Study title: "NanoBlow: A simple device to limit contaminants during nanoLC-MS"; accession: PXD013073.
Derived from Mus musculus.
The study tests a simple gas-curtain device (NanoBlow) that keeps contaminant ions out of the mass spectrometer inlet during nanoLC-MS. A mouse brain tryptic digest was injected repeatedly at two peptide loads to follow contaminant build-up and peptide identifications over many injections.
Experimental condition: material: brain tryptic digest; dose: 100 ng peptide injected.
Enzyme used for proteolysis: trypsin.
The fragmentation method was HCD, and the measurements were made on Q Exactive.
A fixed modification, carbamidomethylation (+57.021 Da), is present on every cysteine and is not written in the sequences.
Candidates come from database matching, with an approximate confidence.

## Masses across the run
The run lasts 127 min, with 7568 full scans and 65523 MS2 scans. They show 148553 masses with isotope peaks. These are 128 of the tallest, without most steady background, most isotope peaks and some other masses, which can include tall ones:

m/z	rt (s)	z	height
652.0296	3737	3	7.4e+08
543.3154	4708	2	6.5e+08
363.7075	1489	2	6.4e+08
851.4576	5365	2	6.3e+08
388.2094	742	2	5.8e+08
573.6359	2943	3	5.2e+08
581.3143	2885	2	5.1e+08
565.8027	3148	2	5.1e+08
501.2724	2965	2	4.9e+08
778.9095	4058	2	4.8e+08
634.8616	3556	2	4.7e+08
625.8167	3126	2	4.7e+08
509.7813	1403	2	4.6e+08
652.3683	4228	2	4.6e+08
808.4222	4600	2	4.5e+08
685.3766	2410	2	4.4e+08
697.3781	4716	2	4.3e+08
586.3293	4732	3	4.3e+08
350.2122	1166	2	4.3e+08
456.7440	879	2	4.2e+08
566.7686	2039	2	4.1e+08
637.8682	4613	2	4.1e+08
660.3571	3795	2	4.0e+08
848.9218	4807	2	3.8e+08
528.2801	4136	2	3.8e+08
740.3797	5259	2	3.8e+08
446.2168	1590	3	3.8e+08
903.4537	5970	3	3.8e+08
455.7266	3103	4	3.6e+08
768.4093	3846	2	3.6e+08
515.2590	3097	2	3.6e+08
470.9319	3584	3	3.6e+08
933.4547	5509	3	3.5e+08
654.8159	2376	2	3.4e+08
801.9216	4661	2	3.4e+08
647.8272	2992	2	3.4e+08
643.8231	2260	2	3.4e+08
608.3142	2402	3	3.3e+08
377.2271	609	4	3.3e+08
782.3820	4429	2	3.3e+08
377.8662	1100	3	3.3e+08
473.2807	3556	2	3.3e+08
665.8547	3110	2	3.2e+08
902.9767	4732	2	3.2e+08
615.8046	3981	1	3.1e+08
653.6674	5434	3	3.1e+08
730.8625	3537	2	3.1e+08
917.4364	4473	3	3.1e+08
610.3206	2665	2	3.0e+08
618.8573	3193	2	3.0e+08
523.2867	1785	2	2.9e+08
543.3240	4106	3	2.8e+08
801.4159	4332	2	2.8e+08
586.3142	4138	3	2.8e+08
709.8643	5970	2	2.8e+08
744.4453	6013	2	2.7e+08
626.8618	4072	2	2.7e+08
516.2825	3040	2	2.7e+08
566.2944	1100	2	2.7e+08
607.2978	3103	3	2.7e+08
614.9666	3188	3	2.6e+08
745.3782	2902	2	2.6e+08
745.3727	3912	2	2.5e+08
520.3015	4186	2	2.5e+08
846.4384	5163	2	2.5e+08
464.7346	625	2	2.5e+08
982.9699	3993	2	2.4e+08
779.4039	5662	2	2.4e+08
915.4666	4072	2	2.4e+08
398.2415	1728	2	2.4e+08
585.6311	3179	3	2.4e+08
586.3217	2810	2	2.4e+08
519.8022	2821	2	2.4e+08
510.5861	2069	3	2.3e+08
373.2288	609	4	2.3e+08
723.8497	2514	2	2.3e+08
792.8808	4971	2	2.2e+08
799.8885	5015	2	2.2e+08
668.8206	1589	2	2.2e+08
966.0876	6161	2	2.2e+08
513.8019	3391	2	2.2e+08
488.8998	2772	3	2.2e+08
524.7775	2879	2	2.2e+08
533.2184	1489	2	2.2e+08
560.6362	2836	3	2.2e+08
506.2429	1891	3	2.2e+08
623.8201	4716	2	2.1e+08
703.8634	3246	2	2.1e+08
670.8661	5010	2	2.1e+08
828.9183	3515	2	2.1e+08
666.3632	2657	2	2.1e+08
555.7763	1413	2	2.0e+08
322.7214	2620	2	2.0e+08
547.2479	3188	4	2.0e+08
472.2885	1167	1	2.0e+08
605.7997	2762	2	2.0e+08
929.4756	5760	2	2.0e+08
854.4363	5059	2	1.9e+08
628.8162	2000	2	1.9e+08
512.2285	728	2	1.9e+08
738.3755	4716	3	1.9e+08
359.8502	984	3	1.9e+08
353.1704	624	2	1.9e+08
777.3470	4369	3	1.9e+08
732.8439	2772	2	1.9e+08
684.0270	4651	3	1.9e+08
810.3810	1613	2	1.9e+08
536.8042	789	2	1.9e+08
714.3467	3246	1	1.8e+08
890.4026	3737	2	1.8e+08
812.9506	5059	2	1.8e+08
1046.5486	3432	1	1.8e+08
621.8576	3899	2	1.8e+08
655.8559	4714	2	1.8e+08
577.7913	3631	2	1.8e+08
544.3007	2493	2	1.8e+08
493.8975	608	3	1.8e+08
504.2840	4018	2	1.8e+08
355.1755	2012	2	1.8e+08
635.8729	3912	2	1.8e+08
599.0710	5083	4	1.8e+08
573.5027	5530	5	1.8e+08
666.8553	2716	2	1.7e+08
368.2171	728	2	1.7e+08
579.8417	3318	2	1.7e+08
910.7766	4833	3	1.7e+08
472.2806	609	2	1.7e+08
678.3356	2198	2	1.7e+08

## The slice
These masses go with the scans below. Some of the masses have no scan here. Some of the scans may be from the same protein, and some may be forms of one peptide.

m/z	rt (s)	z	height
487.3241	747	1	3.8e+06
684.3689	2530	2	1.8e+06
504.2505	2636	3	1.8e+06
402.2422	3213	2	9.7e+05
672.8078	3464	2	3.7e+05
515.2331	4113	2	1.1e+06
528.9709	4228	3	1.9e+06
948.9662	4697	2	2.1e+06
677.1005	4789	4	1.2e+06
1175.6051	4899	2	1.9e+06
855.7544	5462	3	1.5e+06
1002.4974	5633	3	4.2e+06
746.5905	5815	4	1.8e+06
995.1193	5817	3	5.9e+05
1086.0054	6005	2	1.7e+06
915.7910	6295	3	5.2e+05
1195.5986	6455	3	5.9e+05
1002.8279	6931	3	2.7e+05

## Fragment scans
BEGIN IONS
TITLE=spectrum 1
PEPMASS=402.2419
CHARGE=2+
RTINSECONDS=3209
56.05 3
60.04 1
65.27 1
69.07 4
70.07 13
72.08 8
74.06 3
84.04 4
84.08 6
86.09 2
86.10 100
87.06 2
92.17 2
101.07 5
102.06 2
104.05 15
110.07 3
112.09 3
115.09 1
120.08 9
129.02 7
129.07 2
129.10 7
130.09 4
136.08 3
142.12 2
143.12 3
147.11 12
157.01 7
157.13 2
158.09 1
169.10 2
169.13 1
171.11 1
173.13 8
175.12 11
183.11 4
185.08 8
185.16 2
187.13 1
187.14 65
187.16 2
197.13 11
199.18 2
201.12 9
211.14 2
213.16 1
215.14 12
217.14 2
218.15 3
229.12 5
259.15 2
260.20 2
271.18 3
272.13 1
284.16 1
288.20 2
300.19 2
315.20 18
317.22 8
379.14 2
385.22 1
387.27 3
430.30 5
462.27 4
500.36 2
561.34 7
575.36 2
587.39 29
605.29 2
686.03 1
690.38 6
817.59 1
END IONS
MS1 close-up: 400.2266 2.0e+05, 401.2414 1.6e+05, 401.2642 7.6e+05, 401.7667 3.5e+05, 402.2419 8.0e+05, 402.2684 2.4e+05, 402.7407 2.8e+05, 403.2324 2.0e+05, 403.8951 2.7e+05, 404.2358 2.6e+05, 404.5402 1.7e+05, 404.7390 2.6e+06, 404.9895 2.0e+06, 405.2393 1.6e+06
Interpreted peaks:
70.07: imm(P)
84.08: imm(K-NH3)
86.10: imm(L/I)
120.08: imm(F)
129.10: y1-H2O
130.09: y1-NH3
147.11: y1
201.12: a2
218.15: y2
229.12: b2
315.20: y3
462.27: y4
575.36: y5
690.38: y6
Best hit: IDIFPAK (prob. 90%)
From: 1-phosphatidylinositol 4,5-bisphosphate phosphodiesterase gamma-1 (Plcg1, Q62077)

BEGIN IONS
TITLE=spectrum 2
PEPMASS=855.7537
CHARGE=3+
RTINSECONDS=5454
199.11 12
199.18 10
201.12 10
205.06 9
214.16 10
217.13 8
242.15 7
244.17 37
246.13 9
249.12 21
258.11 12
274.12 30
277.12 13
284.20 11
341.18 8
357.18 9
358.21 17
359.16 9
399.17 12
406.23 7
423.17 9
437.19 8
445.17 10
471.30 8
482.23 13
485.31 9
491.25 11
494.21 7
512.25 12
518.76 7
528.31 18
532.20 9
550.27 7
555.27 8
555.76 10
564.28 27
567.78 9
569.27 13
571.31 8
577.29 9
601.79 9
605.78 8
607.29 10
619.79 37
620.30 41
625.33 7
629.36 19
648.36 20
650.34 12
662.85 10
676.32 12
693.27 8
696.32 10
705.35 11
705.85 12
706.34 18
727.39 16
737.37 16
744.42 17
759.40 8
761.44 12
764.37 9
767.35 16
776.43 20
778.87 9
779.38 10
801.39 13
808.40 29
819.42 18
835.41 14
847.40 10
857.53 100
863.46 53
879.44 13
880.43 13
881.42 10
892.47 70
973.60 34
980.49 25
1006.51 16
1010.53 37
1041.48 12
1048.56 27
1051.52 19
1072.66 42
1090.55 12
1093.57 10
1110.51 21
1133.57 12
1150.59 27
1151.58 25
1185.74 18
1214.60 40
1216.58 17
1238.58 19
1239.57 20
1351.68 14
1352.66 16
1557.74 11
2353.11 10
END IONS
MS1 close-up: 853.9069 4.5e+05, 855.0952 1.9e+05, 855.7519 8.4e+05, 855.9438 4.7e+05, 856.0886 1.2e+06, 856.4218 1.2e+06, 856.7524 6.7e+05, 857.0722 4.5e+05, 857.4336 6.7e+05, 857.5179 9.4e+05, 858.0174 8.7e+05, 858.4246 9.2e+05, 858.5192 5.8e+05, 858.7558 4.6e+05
Interpreted peaks:
199.11: b2
244.17: y2
341.18: y3-NH3
357.18: b4
358.21: y3
359.16: int. TEQ
471.30: y4
482.23: b9-H2O^2
491.25: b9^2
528.31: y5
555.76: b10^2
619.79: b11^2
620.30: b11^2 13C
629.36: y6
676.32: b12^2
696.32: b13-NH3^2
759.40: y7-NH3
767.35: b7
776.43: y7
863.46: y8
880.43: b8
1010.53: y9
1093.57: y10-CH4SO
1110.51: b10
1150.59: y11-CH4SO
1214.60: y11
1238.58: b11
1351.68: b12
Best hit: TPGTWSHITEQIGM[Oxidation]FSFTGLNPK (prob. 99%)
From: Aspartate aminotransferase, cytoplasmic (Got1, P05201)
Probable second peptide in the scan: EFADSLGVPFLETSAK (2+, m/z 855.93): b2 277.12, y4 406.23, y6 648.36, y8 892.47, y10 1048.56

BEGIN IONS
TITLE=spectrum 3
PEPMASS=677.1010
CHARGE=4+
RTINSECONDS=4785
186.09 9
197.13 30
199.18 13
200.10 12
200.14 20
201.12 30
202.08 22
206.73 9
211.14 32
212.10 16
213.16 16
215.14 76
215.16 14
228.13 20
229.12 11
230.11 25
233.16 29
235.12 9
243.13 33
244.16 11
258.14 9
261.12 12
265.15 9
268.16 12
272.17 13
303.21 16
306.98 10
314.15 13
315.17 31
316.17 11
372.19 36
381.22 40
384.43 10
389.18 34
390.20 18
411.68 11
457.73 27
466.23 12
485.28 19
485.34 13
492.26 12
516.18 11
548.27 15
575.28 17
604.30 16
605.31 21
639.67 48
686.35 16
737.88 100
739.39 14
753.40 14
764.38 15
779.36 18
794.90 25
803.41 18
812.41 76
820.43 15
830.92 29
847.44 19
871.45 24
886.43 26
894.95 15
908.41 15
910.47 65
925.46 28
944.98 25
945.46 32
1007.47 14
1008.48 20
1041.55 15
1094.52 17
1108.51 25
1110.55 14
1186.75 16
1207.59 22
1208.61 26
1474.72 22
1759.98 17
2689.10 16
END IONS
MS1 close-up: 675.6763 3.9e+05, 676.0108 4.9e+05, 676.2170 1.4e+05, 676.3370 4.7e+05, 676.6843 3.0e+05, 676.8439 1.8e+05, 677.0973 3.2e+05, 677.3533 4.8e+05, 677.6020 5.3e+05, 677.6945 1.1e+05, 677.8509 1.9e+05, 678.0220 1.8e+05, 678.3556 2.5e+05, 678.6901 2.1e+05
Interpreted peaks:
215.14: a2
243.13: b2
268.16: int. PGI
314.15: int. QAN
315.17: int. ISN
372.19: b3-H2O
381.22: y3
390.20: b3
485.28: b4-H2O
492.26: y13^3
604.30: y10^2
605.31: y5
686.35: b6-H2O
737.88: y13^2
794.90: y14^2
847.44: y7
944.98: y17^2
1007.47: y8
1108.51: y9
1207.59: y10
Best hit: EIFISNITQANPGIVTCLESHPHK (prob. 90%)
From: Ubiquitin-like modifier-activating enzyme 6 (Uba6, Q8C7R4)

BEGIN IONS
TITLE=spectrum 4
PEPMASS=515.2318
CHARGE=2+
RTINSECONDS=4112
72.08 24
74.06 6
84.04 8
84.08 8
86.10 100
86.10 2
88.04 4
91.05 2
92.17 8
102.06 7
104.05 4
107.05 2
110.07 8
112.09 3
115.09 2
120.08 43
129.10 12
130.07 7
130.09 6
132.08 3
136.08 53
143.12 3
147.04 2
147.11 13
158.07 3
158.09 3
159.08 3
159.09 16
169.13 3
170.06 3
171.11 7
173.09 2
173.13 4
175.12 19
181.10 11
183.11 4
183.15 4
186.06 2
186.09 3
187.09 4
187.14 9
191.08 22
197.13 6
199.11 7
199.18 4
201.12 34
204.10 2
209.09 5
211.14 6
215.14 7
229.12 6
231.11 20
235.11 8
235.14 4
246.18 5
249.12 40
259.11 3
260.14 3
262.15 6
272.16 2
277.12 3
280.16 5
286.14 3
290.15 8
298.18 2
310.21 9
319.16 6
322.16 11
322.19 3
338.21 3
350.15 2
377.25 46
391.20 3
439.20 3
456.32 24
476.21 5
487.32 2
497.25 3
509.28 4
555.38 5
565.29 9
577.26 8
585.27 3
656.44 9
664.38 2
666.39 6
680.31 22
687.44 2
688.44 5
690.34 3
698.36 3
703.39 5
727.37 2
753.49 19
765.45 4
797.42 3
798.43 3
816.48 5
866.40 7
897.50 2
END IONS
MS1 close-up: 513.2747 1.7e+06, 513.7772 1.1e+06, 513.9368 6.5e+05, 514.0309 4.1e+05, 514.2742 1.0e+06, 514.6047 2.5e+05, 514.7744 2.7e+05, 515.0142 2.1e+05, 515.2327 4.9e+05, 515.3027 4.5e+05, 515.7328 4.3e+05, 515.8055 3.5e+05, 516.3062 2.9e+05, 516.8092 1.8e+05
Interpreted peaks:
88.04: imm(D)
112.09: imm(R-NH3)
120.08: imm(F)
136.08: imm(Y)
158.09: y1-NH3
159.09: imm(W)
175.12: y1
322.16: a2
322.19: y2
350.15: b2
565.29: y4
680.31: y5
866.40: y6
Best hit: YWDGWFR (prob. 80%)
From: Protein phosphatase methylesterase 1 (Ppme1, Q8BVQ5), if the peptide is right
Probable second peptide in the scan: DLGATWVVLGHSER (3+, m/z 513.94): b2 229.12, b3 286.14, y5 585.27, y6 698.36, y7 797.42

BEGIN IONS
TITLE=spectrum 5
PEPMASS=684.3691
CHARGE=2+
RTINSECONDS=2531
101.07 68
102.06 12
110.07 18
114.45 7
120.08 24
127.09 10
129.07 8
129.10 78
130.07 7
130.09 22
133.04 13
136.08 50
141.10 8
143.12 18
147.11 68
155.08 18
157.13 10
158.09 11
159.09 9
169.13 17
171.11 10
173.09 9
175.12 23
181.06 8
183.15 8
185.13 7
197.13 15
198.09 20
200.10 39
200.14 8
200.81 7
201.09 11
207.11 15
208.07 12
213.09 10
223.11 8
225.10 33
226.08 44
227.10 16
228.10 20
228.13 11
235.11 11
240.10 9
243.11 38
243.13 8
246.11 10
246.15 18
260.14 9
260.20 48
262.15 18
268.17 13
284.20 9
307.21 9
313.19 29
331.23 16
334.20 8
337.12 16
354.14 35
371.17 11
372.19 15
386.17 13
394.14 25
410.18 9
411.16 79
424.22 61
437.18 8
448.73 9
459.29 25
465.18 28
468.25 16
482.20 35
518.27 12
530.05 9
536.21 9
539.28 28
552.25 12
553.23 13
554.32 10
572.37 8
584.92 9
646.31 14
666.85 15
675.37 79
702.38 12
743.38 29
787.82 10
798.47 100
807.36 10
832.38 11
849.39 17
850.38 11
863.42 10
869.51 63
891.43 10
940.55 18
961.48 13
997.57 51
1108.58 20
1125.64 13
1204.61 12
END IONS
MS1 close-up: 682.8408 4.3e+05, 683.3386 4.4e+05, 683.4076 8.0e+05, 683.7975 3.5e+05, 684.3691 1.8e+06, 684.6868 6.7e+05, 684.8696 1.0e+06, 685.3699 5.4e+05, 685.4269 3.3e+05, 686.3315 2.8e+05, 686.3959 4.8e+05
Interpreted peaks:
101.07: a1
102.06: imm(E)
129.07: int. GA
129.10: y1-H2O
130.09: y1-NH3
147.11: y1
157.13: int. AL-CO
185.13: int. AL
200.10: int. QA
225.10: b2-H2O
226.08: b2-NH3
227.10: int. PE
243.11: b2
243.13: int. EI
260.20: y2
313.19: int. IQA
331.23: y3
354.14: b3-NH3
371.17: b3
410.18: b4-H2O
411.16: b4-NH3
459.29: y4
482.20: b5-NH3
539.28: int. PEIQA
552.25: b6-H2O
553.23: b6-NH3
554.32: y11-H2O^2
572.37: y5
675.37: prec-H2O^2
798.47: y7
869.51: y8
891.43: b9-H2O
940.55: y9
997.57: y10
1125.64: y11
Best hit: QNQGAAPEIQALK (prob. 99%)
From: Protein Hook homolog 3 (Hook3, Q8BUK6)

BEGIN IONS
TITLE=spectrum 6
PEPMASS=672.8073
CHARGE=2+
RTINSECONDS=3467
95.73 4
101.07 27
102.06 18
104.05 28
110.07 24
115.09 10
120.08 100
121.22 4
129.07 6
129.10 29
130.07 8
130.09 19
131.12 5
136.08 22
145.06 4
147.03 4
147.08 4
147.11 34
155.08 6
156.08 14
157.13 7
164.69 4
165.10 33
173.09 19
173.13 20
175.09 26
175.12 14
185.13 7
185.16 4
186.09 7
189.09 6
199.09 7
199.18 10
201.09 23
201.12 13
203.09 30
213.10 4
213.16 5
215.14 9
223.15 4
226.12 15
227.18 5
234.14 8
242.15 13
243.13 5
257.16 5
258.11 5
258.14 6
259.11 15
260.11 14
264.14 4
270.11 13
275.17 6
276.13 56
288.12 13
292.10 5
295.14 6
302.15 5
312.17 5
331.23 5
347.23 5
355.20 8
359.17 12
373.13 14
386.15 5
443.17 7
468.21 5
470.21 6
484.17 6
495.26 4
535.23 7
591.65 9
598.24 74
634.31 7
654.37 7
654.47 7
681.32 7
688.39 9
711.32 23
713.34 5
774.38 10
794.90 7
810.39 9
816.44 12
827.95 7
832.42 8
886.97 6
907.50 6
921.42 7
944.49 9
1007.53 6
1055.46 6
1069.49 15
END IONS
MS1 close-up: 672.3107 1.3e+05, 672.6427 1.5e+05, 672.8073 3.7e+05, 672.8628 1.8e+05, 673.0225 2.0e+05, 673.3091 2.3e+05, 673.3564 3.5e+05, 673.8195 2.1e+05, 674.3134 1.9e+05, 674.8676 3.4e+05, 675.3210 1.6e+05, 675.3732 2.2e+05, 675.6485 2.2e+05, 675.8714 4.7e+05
Interpreted peaks:
101.07: imm(Q)
104.05: imm(M)
110.07: imm(H)
120.08: imm(F)
156.08: y1
213.10: y2
259.11: b2-NH3
276.13: b2
359.17: int. MQV
373.13: y3
386.15: int. PQC
443.17: int. PQCG
535.23: b4
598.24: y5
634.31: b5
711.32: y6
810.39: y7
921.42: y8-NH3
1069.49: y9
Best hit: FQMQVLPQCGH (prob. 99%)
From: Protein phosphatase methylesterase 1 (Ppme1, Q8BVQ5)

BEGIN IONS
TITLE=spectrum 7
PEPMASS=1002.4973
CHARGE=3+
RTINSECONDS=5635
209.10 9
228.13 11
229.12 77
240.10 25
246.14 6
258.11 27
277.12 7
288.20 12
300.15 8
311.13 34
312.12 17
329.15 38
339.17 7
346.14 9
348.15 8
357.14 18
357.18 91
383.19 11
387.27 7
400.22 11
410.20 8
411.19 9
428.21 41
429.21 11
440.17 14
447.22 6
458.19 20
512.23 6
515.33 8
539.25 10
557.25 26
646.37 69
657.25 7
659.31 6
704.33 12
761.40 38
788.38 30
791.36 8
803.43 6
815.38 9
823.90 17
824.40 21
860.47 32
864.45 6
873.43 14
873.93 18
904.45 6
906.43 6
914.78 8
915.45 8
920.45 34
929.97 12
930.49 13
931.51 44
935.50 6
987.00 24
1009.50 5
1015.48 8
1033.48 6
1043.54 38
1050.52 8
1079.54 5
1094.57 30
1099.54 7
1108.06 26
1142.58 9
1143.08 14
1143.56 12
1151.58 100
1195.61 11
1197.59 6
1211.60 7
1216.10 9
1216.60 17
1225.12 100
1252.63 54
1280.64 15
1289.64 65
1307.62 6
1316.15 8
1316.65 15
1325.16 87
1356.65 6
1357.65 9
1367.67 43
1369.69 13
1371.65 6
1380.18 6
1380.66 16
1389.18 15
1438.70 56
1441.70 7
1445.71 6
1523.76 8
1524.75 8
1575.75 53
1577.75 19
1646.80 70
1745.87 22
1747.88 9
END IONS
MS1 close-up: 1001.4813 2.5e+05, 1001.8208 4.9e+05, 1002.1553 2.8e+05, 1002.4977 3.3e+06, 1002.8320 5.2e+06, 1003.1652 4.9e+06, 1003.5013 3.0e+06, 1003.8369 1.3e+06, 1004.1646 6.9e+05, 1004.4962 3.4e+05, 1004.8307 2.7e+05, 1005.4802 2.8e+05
Interpreted peaks:
209.10: int. AH
228.13: int. LN
229.12: b2
240.10: int. EQ-H2O
258.11: int. EQ
277.12: int. EF
288.20: y2
311.13: int. EQA-H2O
329.15: int. EQA
339.17: b3-H2O
348.15: int. AEF
357.18: b3
387.27: y3
400.22: a4
410.20: b4-H2O
411.19: b4-NH3
428.21: b4
458.19: int. EQAE
515.33: y4
539.25: b5-H2O
557.25: b5
646.37: y5
704.33: b6
761.40: y6
788.38: y14^2
791.36: b7
815.38: y15-NH3^2
823.90: y15^2
824.40: y15^2 13C
860.47: y7
873.43: y16^2
873.93: y16^2 13C
929.97: y17^2
931.51: y8
987.00: y18^2
1015.48: b9-H2O
1033.48: b9
1043.54: y19^2
1094.57: y9
1099.54: y20-NH3^2
1108.06: y20^2
1142.58: y21-H2O^2
1143.08: y21-H2O^2 13C
1151.58: y21^2
1195.61: y10
1216.10: y22-H2O^2
1216.60: y22-NH3^2
1225.12: y22^2
1252.63: y11
1280.64: y23-H2O^2
1289.64: y23^2
1316.15: y24-H2O^2
1316.65: y24-NH3^2
1325.16: y24^2
1367.67: y12
1380.18: y25-H2O^2
1380.66: y25-NH3^2
1389.18: y25^2
1438.70: y13
1575.75: y14
1646.80: y15
1745.87: y16
Best hit: VEQAEFSELNLVAHADGTYAVDMQVLR (prob. 99%)
From: Synapsin-2 (Syn2, Q64332)

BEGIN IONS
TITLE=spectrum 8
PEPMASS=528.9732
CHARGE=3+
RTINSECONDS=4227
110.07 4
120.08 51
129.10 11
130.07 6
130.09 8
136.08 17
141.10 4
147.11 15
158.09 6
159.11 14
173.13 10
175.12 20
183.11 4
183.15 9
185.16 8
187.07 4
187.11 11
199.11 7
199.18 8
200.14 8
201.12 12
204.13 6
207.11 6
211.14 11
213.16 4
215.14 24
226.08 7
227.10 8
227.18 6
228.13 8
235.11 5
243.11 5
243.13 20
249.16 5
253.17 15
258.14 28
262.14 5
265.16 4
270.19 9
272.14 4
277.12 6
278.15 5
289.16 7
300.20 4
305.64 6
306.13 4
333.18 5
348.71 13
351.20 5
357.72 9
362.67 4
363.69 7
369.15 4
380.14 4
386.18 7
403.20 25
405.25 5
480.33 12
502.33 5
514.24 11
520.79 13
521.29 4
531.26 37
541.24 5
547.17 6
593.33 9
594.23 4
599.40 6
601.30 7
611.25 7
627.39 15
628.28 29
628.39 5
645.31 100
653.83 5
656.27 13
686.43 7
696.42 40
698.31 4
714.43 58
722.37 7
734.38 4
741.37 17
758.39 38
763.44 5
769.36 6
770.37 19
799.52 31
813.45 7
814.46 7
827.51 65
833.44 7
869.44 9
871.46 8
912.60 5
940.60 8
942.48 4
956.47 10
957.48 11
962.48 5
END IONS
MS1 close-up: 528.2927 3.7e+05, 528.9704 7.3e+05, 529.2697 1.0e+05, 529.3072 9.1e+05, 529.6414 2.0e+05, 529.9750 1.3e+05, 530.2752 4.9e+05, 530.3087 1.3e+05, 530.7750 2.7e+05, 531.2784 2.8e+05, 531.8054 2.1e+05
Interpreted peaks:
120.08: imm(F)
158.09: y1-NH3
173.13: int. SL-CO
175.12: y1
183.11: int. SL-H2O
183.15: int. PL-CO
199.18: int. LL-CO
200.14: int. LN-CO
201.12: int. SL
207.11: int. FS-CO
211.14: int. PL
227.18: int. LL
228.13: int. LN
235.11: int. FS
243.11: int. NQ
253.17: b2-NH3
270.19: b2
272.14: y2-NH3
289.16: y2
348.71: b6-H2O^2
357.72: b6^2
386.18: y3-NH3
403.20: y3
405.25: b7-H2O^2
480.33: b4
514.24: y4-NH3
531.26: y4
599.40: a5
627.39: b5
628.28: y5-NH3
645.31: y5
686.43: a6
696.42: b6-H2O
714.43: b6
741.37: y6-NH3
758.39: y6
799.52: a7
827.51: b7
912.60: a8
940.60: b8
Best hit: LRPLFSLLNQNNR (prob. 99%)
From: 26S proteasome non-ATPase regulatory subunit 5 (Psmd5, Q8BJY1)
Probable second peptide in the scan: VSFELFADK (2+, m/z 528.28): y1 147.11, b2 187.11, y2 262.14, y3 333.18, y5 593.33, y6 722.37, y7 869.44, y8 956.47

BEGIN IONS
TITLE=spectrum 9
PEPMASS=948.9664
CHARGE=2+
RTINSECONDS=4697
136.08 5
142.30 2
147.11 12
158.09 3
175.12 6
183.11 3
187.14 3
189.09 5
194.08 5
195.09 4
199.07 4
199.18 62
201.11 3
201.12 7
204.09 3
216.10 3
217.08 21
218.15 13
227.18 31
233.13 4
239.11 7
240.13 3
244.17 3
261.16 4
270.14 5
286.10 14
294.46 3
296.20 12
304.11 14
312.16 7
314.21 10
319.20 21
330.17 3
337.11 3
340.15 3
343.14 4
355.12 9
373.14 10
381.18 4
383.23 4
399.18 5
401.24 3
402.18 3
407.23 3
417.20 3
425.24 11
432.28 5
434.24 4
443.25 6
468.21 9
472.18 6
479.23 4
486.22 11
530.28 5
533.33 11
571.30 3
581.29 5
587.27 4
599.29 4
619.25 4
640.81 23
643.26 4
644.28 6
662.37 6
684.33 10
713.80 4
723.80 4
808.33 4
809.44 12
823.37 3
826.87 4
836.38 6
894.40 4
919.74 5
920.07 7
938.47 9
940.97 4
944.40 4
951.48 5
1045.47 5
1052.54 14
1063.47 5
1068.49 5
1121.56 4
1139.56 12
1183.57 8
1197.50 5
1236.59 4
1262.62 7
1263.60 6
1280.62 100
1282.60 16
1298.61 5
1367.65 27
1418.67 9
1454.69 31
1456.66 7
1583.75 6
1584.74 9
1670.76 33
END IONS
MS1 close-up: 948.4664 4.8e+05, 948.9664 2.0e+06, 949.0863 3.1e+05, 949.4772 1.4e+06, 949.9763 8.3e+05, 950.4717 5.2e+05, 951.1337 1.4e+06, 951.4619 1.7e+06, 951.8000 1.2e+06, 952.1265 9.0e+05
Interpreted peaks:
147.11: y1
189.09: int. SE-CO
199.07: int. SE-H2O
199.18: a2
201.12: y2-NH3
217.08: int. SE
218.15: y2
227.18: b2
286.10: int. SES-H2O
296.20: b3-H2O
304.11: int. SES
312.16: int. ISE-H2O
314.21: b3
319.20: y3
330.17: int. ISE
343.14: int. PMN
417.20: int. ISES
425.24: b4-H2O
432.28: y4
443.25: b4
472.18: int. PMNE
530.28: b5
533.33: y5
640.81: y11^2
662.37: y6
684.33: y12^2
809.44: y7
826.87: y15-H2O^2
938.47: y8
1052.54: y9
1183.57: y10
1262.62: y11-H2O
1263.60: y11-NH3
1280.62: y11
1367.65: y12
1454.69: y13
1583.75: y14
1670.76: y15
Best hit: LISESSPMNEFETLTAK (prob. 99%)
From: Kinesin-like protein KIF21A (Kif21a, Q9QXL2)

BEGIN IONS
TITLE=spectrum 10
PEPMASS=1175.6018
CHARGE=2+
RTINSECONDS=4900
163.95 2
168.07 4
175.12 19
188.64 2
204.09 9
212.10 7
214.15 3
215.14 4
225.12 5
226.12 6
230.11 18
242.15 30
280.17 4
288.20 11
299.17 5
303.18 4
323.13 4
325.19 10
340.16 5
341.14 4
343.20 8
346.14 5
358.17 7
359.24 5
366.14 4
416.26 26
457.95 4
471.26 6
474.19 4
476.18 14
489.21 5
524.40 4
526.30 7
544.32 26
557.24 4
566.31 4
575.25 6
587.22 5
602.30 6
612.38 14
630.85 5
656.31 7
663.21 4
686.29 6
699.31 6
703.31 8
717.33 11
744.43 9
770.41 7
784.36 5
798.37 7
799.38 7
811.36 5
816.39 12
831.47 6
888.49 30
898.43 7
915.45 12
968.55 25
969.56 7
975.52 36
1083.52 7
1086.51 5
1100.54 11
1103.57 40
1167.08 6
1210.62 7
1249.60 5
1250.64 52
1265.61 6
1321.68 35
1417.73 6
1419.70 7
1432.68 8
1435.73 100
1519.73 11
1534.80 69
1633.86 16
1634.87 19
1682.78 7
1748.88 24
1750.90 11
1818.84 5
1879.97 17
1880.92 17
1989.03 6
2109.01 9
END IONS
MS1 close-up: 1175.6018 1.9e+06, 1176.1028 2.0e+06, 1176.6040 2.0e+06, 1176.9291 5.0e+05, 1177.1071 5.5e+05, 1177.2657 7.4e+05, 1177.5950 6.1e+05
Interpreted peaks:
175.12: y1
212.10: int. QT-H2O
214.15: a2
225.12: b2-NH3
230.11: int. QT
242.15: b2
288.20: y2
299.17: int. IQG
325.19: b3-H2O
340.16: int. QTQ-H2O
343.20: b3
346.14: int. MDV
358.17: int. QTQ
359.24: y3
416.26: y4
471.26: b4
476.18: int. TQMD
489.21: int. QTQM
544.32: y5
602.30: b5
699.31: b6-H2O
717.33: b6
744.43: y7
798.37: b7-H2O
799.38: b7-NH3
816.39: b7
831.47: y8
888.49: y9
898.43: b8-NH3
915.45: b8
975.52: y10
1083.52: b10-NH3
1100.54: b10
1103.57: y11
1167.08: prec-NH3^2
1250.64: y12
1321.68: y13
1417.73: y14-H2O
1435.73: y14
1519.73: b14
1534.80: y15
1633.86: y16
1634.87: y16 13C
1748.88: y17
2109.01: y20
Best hit: IQTQMDVVNAFQSGSSIQGALR (prob. 99%)
From: ATPase, Ca++ transporting, plasma membrane 1 (Atp2b1, A0A1W2P772)

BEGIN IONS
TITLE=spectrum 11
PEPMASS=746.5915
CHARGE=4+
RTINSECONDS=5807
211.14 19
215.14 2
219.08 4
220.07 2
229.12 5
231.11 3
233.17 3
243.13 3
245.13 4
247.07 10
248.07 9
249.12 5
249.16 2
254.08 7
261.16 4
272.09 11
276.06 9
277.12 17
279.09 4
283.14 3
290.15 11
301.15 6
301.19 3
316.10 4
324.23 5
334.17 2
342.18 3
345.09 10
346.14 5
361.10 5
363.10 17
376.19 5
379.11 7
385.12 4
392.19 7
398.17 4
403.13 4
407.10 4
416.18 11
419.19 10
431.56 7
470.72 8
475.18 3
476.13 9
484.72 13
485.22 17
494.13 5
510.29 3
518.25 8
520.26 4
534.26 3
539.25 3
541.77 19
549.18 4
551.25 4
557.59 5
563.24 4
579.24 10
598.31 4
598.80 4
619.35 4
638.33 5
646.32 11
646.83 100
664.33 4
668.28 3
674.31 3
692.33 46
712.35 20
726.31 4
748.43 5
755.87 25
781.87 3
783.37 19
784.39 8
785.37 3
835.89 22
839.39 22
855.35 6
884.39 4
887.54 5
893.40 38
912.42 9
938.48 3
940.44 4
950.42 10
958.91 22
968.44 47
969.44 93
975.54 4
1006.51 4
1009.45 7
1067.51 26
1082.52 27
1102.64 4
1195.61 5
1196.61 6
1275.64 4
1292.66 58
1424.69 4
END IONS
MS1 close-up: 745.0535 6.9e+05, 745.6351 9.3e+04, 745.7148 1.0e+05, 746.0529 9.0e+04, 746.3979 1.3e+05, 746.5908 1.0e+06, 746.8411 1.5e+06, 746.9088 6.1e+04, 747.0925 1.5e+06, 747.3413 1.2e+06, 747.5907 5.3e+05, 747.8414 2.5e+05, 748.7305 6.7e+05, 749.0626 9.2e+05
Interpreted peaks:
211.14: int. PL
219.08: int. SM
220.07: int. CS-CO
229.12: int. EV
231.11: int. VM
233.17: int. IF-CO
247.07: int. MD
248.07: int. CS
249.12: int. FE-CO
261.16: int. IF
276.06: int. DC
277.12: int. FE
279.09: int. DY
283.14: b3-H2O
290.15: y2
301.15: b3
324.23: int. PLI
342.18: int. MPL
345.09: int. DCS-H2O
346.14: int. VMD
361.10: int. CSM-H2O
363.10: int. DCS
376.19: int. FEV
379.11: int. CSM
392.19: y6^2
398.17: b4-H2O
407.10: int. MDC
416.18: b4
419.19: y3
431.56: y11^3
475.18: int. EVMD
484.72: b8^2
485.22: y8^2
510.29: int. PLIGE
518.25: y4
534.26: b9^2
539.25: int. DYIF
541.77: y9^2
551.25: a5
557.59: y14^3
579.24: b5
598.31: y10^2
638.33: y11-NH3^2
646.32: y5
646.83: y11^2
664.33: a6
674.31: b6-H2O
692.33: b6
712.35: y12^2
755.87: y13^2
783.37: y6
835.89: y14^2
839.39: b7
884.39: y15-H2O^2
893.40: y15^2
912.42: y7
940.44: a8
950.42: b8-H2O
958.91: y16^2
968.44: b8
969.44: y8
1067.51: b9
1082.52: y9
1195.61: y10
1196.61: y10 13C
1275.64: y11-NH3
1292.66: y11
Best hit: DGKDYIFEVMDCSMPLIGEHQVEDR (prob. 99%)
From: Synapsin-2 (Syn2, Q64332)

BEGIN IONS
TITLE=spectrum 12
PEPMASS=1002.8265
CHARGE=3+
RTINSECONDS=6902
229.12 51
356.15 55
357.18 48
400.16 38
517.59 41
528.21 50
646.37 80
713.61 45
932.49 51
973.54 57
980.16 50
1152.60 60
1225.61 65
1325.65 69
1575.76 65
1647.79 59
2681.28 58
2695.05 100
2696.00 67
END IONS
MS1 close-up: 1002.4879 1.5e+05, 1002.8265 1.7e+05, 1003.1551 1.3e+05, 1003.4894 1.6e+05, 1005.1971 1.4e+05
Interpreted peaks:
229.12: b2
357.18: b3
932.49: y8
1225.61: y22^2
1325.65: y24^2
1647.79: y15
Best hit: VEQAEFSELNLVAHADGTYAVDMQ[Deamidated]VLR (prob. 25%); VEQAEFSELN[Deamidated]LVAHADGTYAVDMQVLR (prob. 10%)
From: Synapsin-2 (Syn2, Q64332), if the peptide is right

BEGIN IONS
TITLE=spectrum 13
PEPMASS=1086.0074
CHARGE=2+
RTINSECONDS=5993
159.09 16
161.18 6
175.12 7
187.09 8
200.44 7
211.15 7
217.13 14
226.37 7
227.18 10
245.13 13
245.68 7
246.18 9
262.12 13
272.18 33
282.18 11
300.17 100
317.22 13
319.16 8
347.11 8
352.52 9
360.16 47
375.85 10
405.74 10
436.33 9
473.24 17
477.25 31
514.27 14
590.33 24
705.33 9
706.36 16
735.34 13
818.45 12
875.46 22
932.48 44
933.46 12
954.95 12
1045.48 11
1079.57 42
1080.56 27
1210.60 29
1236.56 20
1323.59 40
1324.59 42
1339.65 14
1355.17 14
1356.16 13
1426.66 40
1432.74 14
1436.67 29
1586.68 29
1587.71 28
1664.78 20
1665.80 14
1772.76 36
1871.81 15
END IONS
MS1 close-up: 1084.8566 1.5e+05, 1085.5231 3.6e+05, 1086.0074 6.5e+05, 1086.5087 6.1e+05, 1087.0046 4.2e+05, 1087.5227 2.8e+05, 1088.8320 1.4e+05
Interpreted peaks:
159.09: imm(W)
246.18: y2
262.12: int. FGG
272.18: a2
300.17: b2
317.22: y3
477.25: y4
514.27: b4
590.33: y5
705.33: y13-NH3^2
818.45: y7
875.46: y8
932.48: y9
1079.57: y10
1210.60: y11
1339.65: y12
1426.66: y13
1586.68: y14
1772.76: y16
1871.81: y17
Best hit: LWVDACSEMFGGLDICAVK (prob. 99%)
From: Synapsin-2 (Syn2, Q64332)

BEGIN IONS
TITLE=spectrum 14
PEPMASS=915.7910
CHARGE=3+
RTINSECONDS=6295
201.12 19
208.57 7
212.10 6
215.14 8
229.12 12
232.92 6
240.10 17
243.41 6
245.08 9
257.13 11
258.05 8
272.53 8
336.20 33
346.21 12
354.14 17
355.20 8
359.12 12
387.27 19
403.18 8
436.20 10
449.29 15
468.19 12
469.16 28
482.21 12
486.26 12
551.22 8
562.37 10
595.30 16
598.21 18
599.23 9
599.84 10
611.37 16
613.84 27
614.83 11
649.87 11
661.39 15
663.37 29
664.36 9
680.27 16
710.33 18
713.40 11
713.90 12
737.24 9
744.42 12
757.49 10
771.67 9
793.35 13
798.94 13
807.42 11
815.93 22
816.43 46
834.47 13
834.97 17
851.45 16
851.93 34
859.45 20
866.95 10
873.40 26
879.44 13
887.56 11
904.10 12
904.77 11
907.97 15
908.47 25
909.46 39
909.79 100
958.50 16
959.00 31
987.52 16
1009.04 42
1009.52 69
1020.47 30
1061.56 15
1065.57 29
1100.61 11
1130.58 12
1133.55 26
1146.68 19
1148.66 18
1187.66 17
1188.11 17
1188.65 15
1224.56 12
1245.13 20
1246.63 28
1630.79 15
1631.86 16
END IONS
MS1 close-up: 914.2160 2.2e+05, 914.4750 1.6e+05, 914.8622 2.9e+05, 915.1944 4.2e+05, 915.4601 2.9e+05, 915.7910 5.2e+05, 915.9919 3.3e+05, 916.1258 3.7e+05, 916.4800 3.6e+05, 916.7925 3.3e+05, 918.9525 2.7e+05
Interpreted peaks:
240.10: b2-NH3
257.13: b2
354.14: b3-NH3
359.12: int. NDE
387.27: y3
468.19: b4-H2O
469.16: b4-NH3
486.26: int. LKDE
598.21: b5-NH3
744.42: y6
816.43: y14^2
851.93: y15^2
859.45: y7
908.47: y16^2
909.79: prec-H2O^3
959.00: y17^2
1009.52: y18^2
1100.61: y9
1130.58: y20^2
1187.66: y10
1188.11: y21^2
1245.13: y22^2
Best hit: QQNDELTTLADEAQ[Deamidated]SLKDEIDVLR (prob. 75%); QQNDELTTLADEAQSLKDEIDVLR at M+1 (prob. 15%)
From: Protein Hook homolog 3 (Hook3, Q8BUK6)

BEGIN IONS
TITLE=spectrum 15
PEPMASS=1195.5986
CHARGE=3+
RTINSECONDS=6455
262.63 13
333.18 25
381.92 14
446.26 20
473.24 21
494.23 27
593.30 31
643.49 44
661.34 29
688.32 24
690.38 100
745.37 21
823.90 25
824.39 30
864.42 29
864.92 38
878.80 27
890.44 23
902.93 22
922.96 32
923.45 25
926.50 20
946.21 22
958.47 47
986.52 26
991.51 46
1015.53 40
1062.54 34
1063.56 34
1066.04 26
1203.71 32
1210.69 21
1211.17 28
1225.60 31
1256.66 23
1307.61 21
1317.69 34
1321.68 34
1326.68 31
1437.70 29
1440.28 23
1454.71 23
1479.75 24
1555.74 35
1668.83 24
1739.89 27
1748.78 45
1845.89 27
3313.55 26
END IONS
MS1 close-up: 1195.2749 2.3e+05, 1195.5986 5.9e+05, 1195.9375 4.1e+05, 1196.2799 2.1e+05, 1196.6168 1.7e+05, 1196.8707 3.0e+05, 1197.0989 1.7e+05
Interpreted peaks:
333.18: y3
446.26: y4
473.24: int. PFID
494.23: int. TQTY
688.32: b11^2
690.38: y6
823.90: b14^2
864.42: b15-H2O^2
864.92: b15-NH3^2
922.96: b16^2
958.47: b17^2
991.51: y9
1062.54: y10
1225.60: y11
1326.68: y12
1437.70: y13-NH3
1454.71: y13
1555.74: y14
1668.83: y15
1739.89: y16
Best hit: VKVENHYDFQDIASVVALTQTYATAEPFIDAK at M+1 (prob. 25%); VKVEN[Deamidated]HYDFQDIASVVALTQTYATAEPFIDAK (prob. 20%); VKVENHYDFQ[Deamidated]DIASVVALTQTYATAEPFIDAK (prob. 10%)
From: Synapsin-2 (Syn2, Q64332), if the peptide is right

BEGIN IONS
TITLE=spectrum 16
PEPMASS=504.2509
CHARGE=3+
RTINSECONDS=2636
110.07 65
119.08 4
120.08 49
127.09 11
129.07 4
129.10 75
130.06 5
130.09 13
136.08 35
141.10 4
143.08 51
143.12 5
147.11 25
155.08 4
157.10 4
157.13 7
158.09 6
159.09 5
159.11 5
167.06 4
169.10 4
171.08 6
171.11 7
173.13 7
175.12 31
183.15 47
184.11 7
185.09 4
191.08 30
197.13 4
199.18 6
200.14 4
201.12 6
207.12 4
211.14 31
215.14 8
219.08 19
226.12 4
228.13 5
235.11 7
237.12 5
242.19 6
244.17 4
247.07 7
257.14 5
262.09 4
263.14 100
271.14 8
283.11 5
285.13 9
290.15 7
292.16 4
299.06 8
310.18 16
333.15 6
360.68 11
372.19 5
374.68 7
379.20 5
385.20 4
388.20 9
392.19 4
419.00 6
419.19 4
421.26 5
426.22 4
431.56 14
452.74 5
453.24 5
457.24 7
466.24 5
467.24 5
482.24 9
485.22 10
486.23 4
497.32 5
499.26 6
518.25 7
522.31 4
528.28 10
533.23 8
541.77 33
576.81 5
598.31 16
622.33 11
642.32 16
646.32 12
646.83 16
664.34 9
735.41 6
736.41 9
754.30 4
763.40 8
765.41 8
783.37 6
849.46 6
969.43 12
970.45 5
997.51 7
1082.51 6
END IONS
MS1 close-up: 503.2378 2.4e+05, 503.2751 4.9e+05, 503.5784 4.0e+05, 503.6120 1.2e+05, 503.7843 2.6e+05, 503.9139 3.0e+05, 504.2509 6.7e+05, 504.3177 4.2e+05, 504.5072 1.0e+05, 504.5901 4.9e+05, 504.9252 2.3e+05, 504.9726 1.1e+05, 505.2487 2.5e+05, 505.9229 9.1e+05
Relative to scan 11, the neutral mass is about 1472.61 Da lighter. The peaks in common include scan 11's y6^2, y8, y8^2, y9, y9^2, y10^2, y11^2 and y11^3.
Interpreted peaks:
110.07: imm(H)
158.09: y1-NH3
175.12: y1
191.08: a2
219.08: b2
290.15: y2
392.19: y6^2
419.19: y3
431.56: y11^3
485.22: y8^2
518.25: y4
541.77: y9^2
598.31: y10^2
646.32: y5
646.83: y11^2
783.37: y6
969.43: y8
1082.51: y9
Best hit: SMPLIGEHQVEDR (prob. 99%)
From: Synapsin-2 (Syn2, Q64332)

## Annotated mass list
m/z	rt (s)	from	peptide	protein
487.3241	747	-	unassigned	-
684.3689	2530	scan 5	QNQGAAPEIQALK	Hook3
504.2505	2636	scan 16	SMPLIGEHQVEDR	Syn2
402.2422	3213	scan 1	IDIFPAK	Plcg1
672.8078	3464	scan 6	FQMQVLPQCGH	Ppme1
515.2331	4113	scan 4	YWDGWFR (uncertain)	Ppme1, if the peptide is right
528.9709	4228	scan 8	LRPLFSLLNQNNR	Psmd5
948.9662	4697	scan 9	LISESSPMNEFETLTAK	Kif21a
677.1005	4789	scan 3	EIFISNITQANPGIVTCLESHPHK	Uba6
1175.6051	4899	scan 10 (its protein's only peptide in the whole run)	IQTQMDVVNAFQSGSSIQGALR	Atp2b1 (rests on one peptide)
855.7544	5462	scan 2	TPGTWSHITEQIGM[Oxidation]FSFTGLNPK	Got1
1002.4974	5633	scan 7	VEQAEFSELNLVAHADGTYAVDMQVLR	Syn2
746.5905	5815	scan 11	DGKDYIFEVMDCSMPLIGEHQVEDR	Syn2
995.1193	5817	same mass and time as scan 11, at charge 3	DGKDYIFEVMDCSMPLIGEHQVEDR	Syn2
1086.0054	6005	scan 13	LWVDACSEMFGGLDICAVK	Syn2
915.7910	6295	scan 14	QQNDELTTLADEAQ[Deamidated]SLKDEIDVLR (uncertain)	Hook3
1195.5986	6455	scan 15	VKVENHYDFQDIASVVALTQTYATAEPFIDAK at M+1 (only a guess)	Syn2, if the peptide is right
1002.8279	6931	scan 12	VEQAEFSELNLVAHADGTYAVDMQ[Deamidated]VLR (only a guess)	Syn2, if the peptide is right

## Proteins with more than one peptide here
- Scans 5 and 14: 2 peptides of Protein Hook homolog 3 (Hook3, Q8BUK6). These scans cover residues 284-307 and 622-634 of its 718 residues.
- Scans 7, 11, 13 and 16: 4 peptides of Synapsin-2 (Syn2, Q64332). These scans cover residues 144-170, 356-374 and 380-404 of its 586 residues. Scans 12 and 15 may belong here too.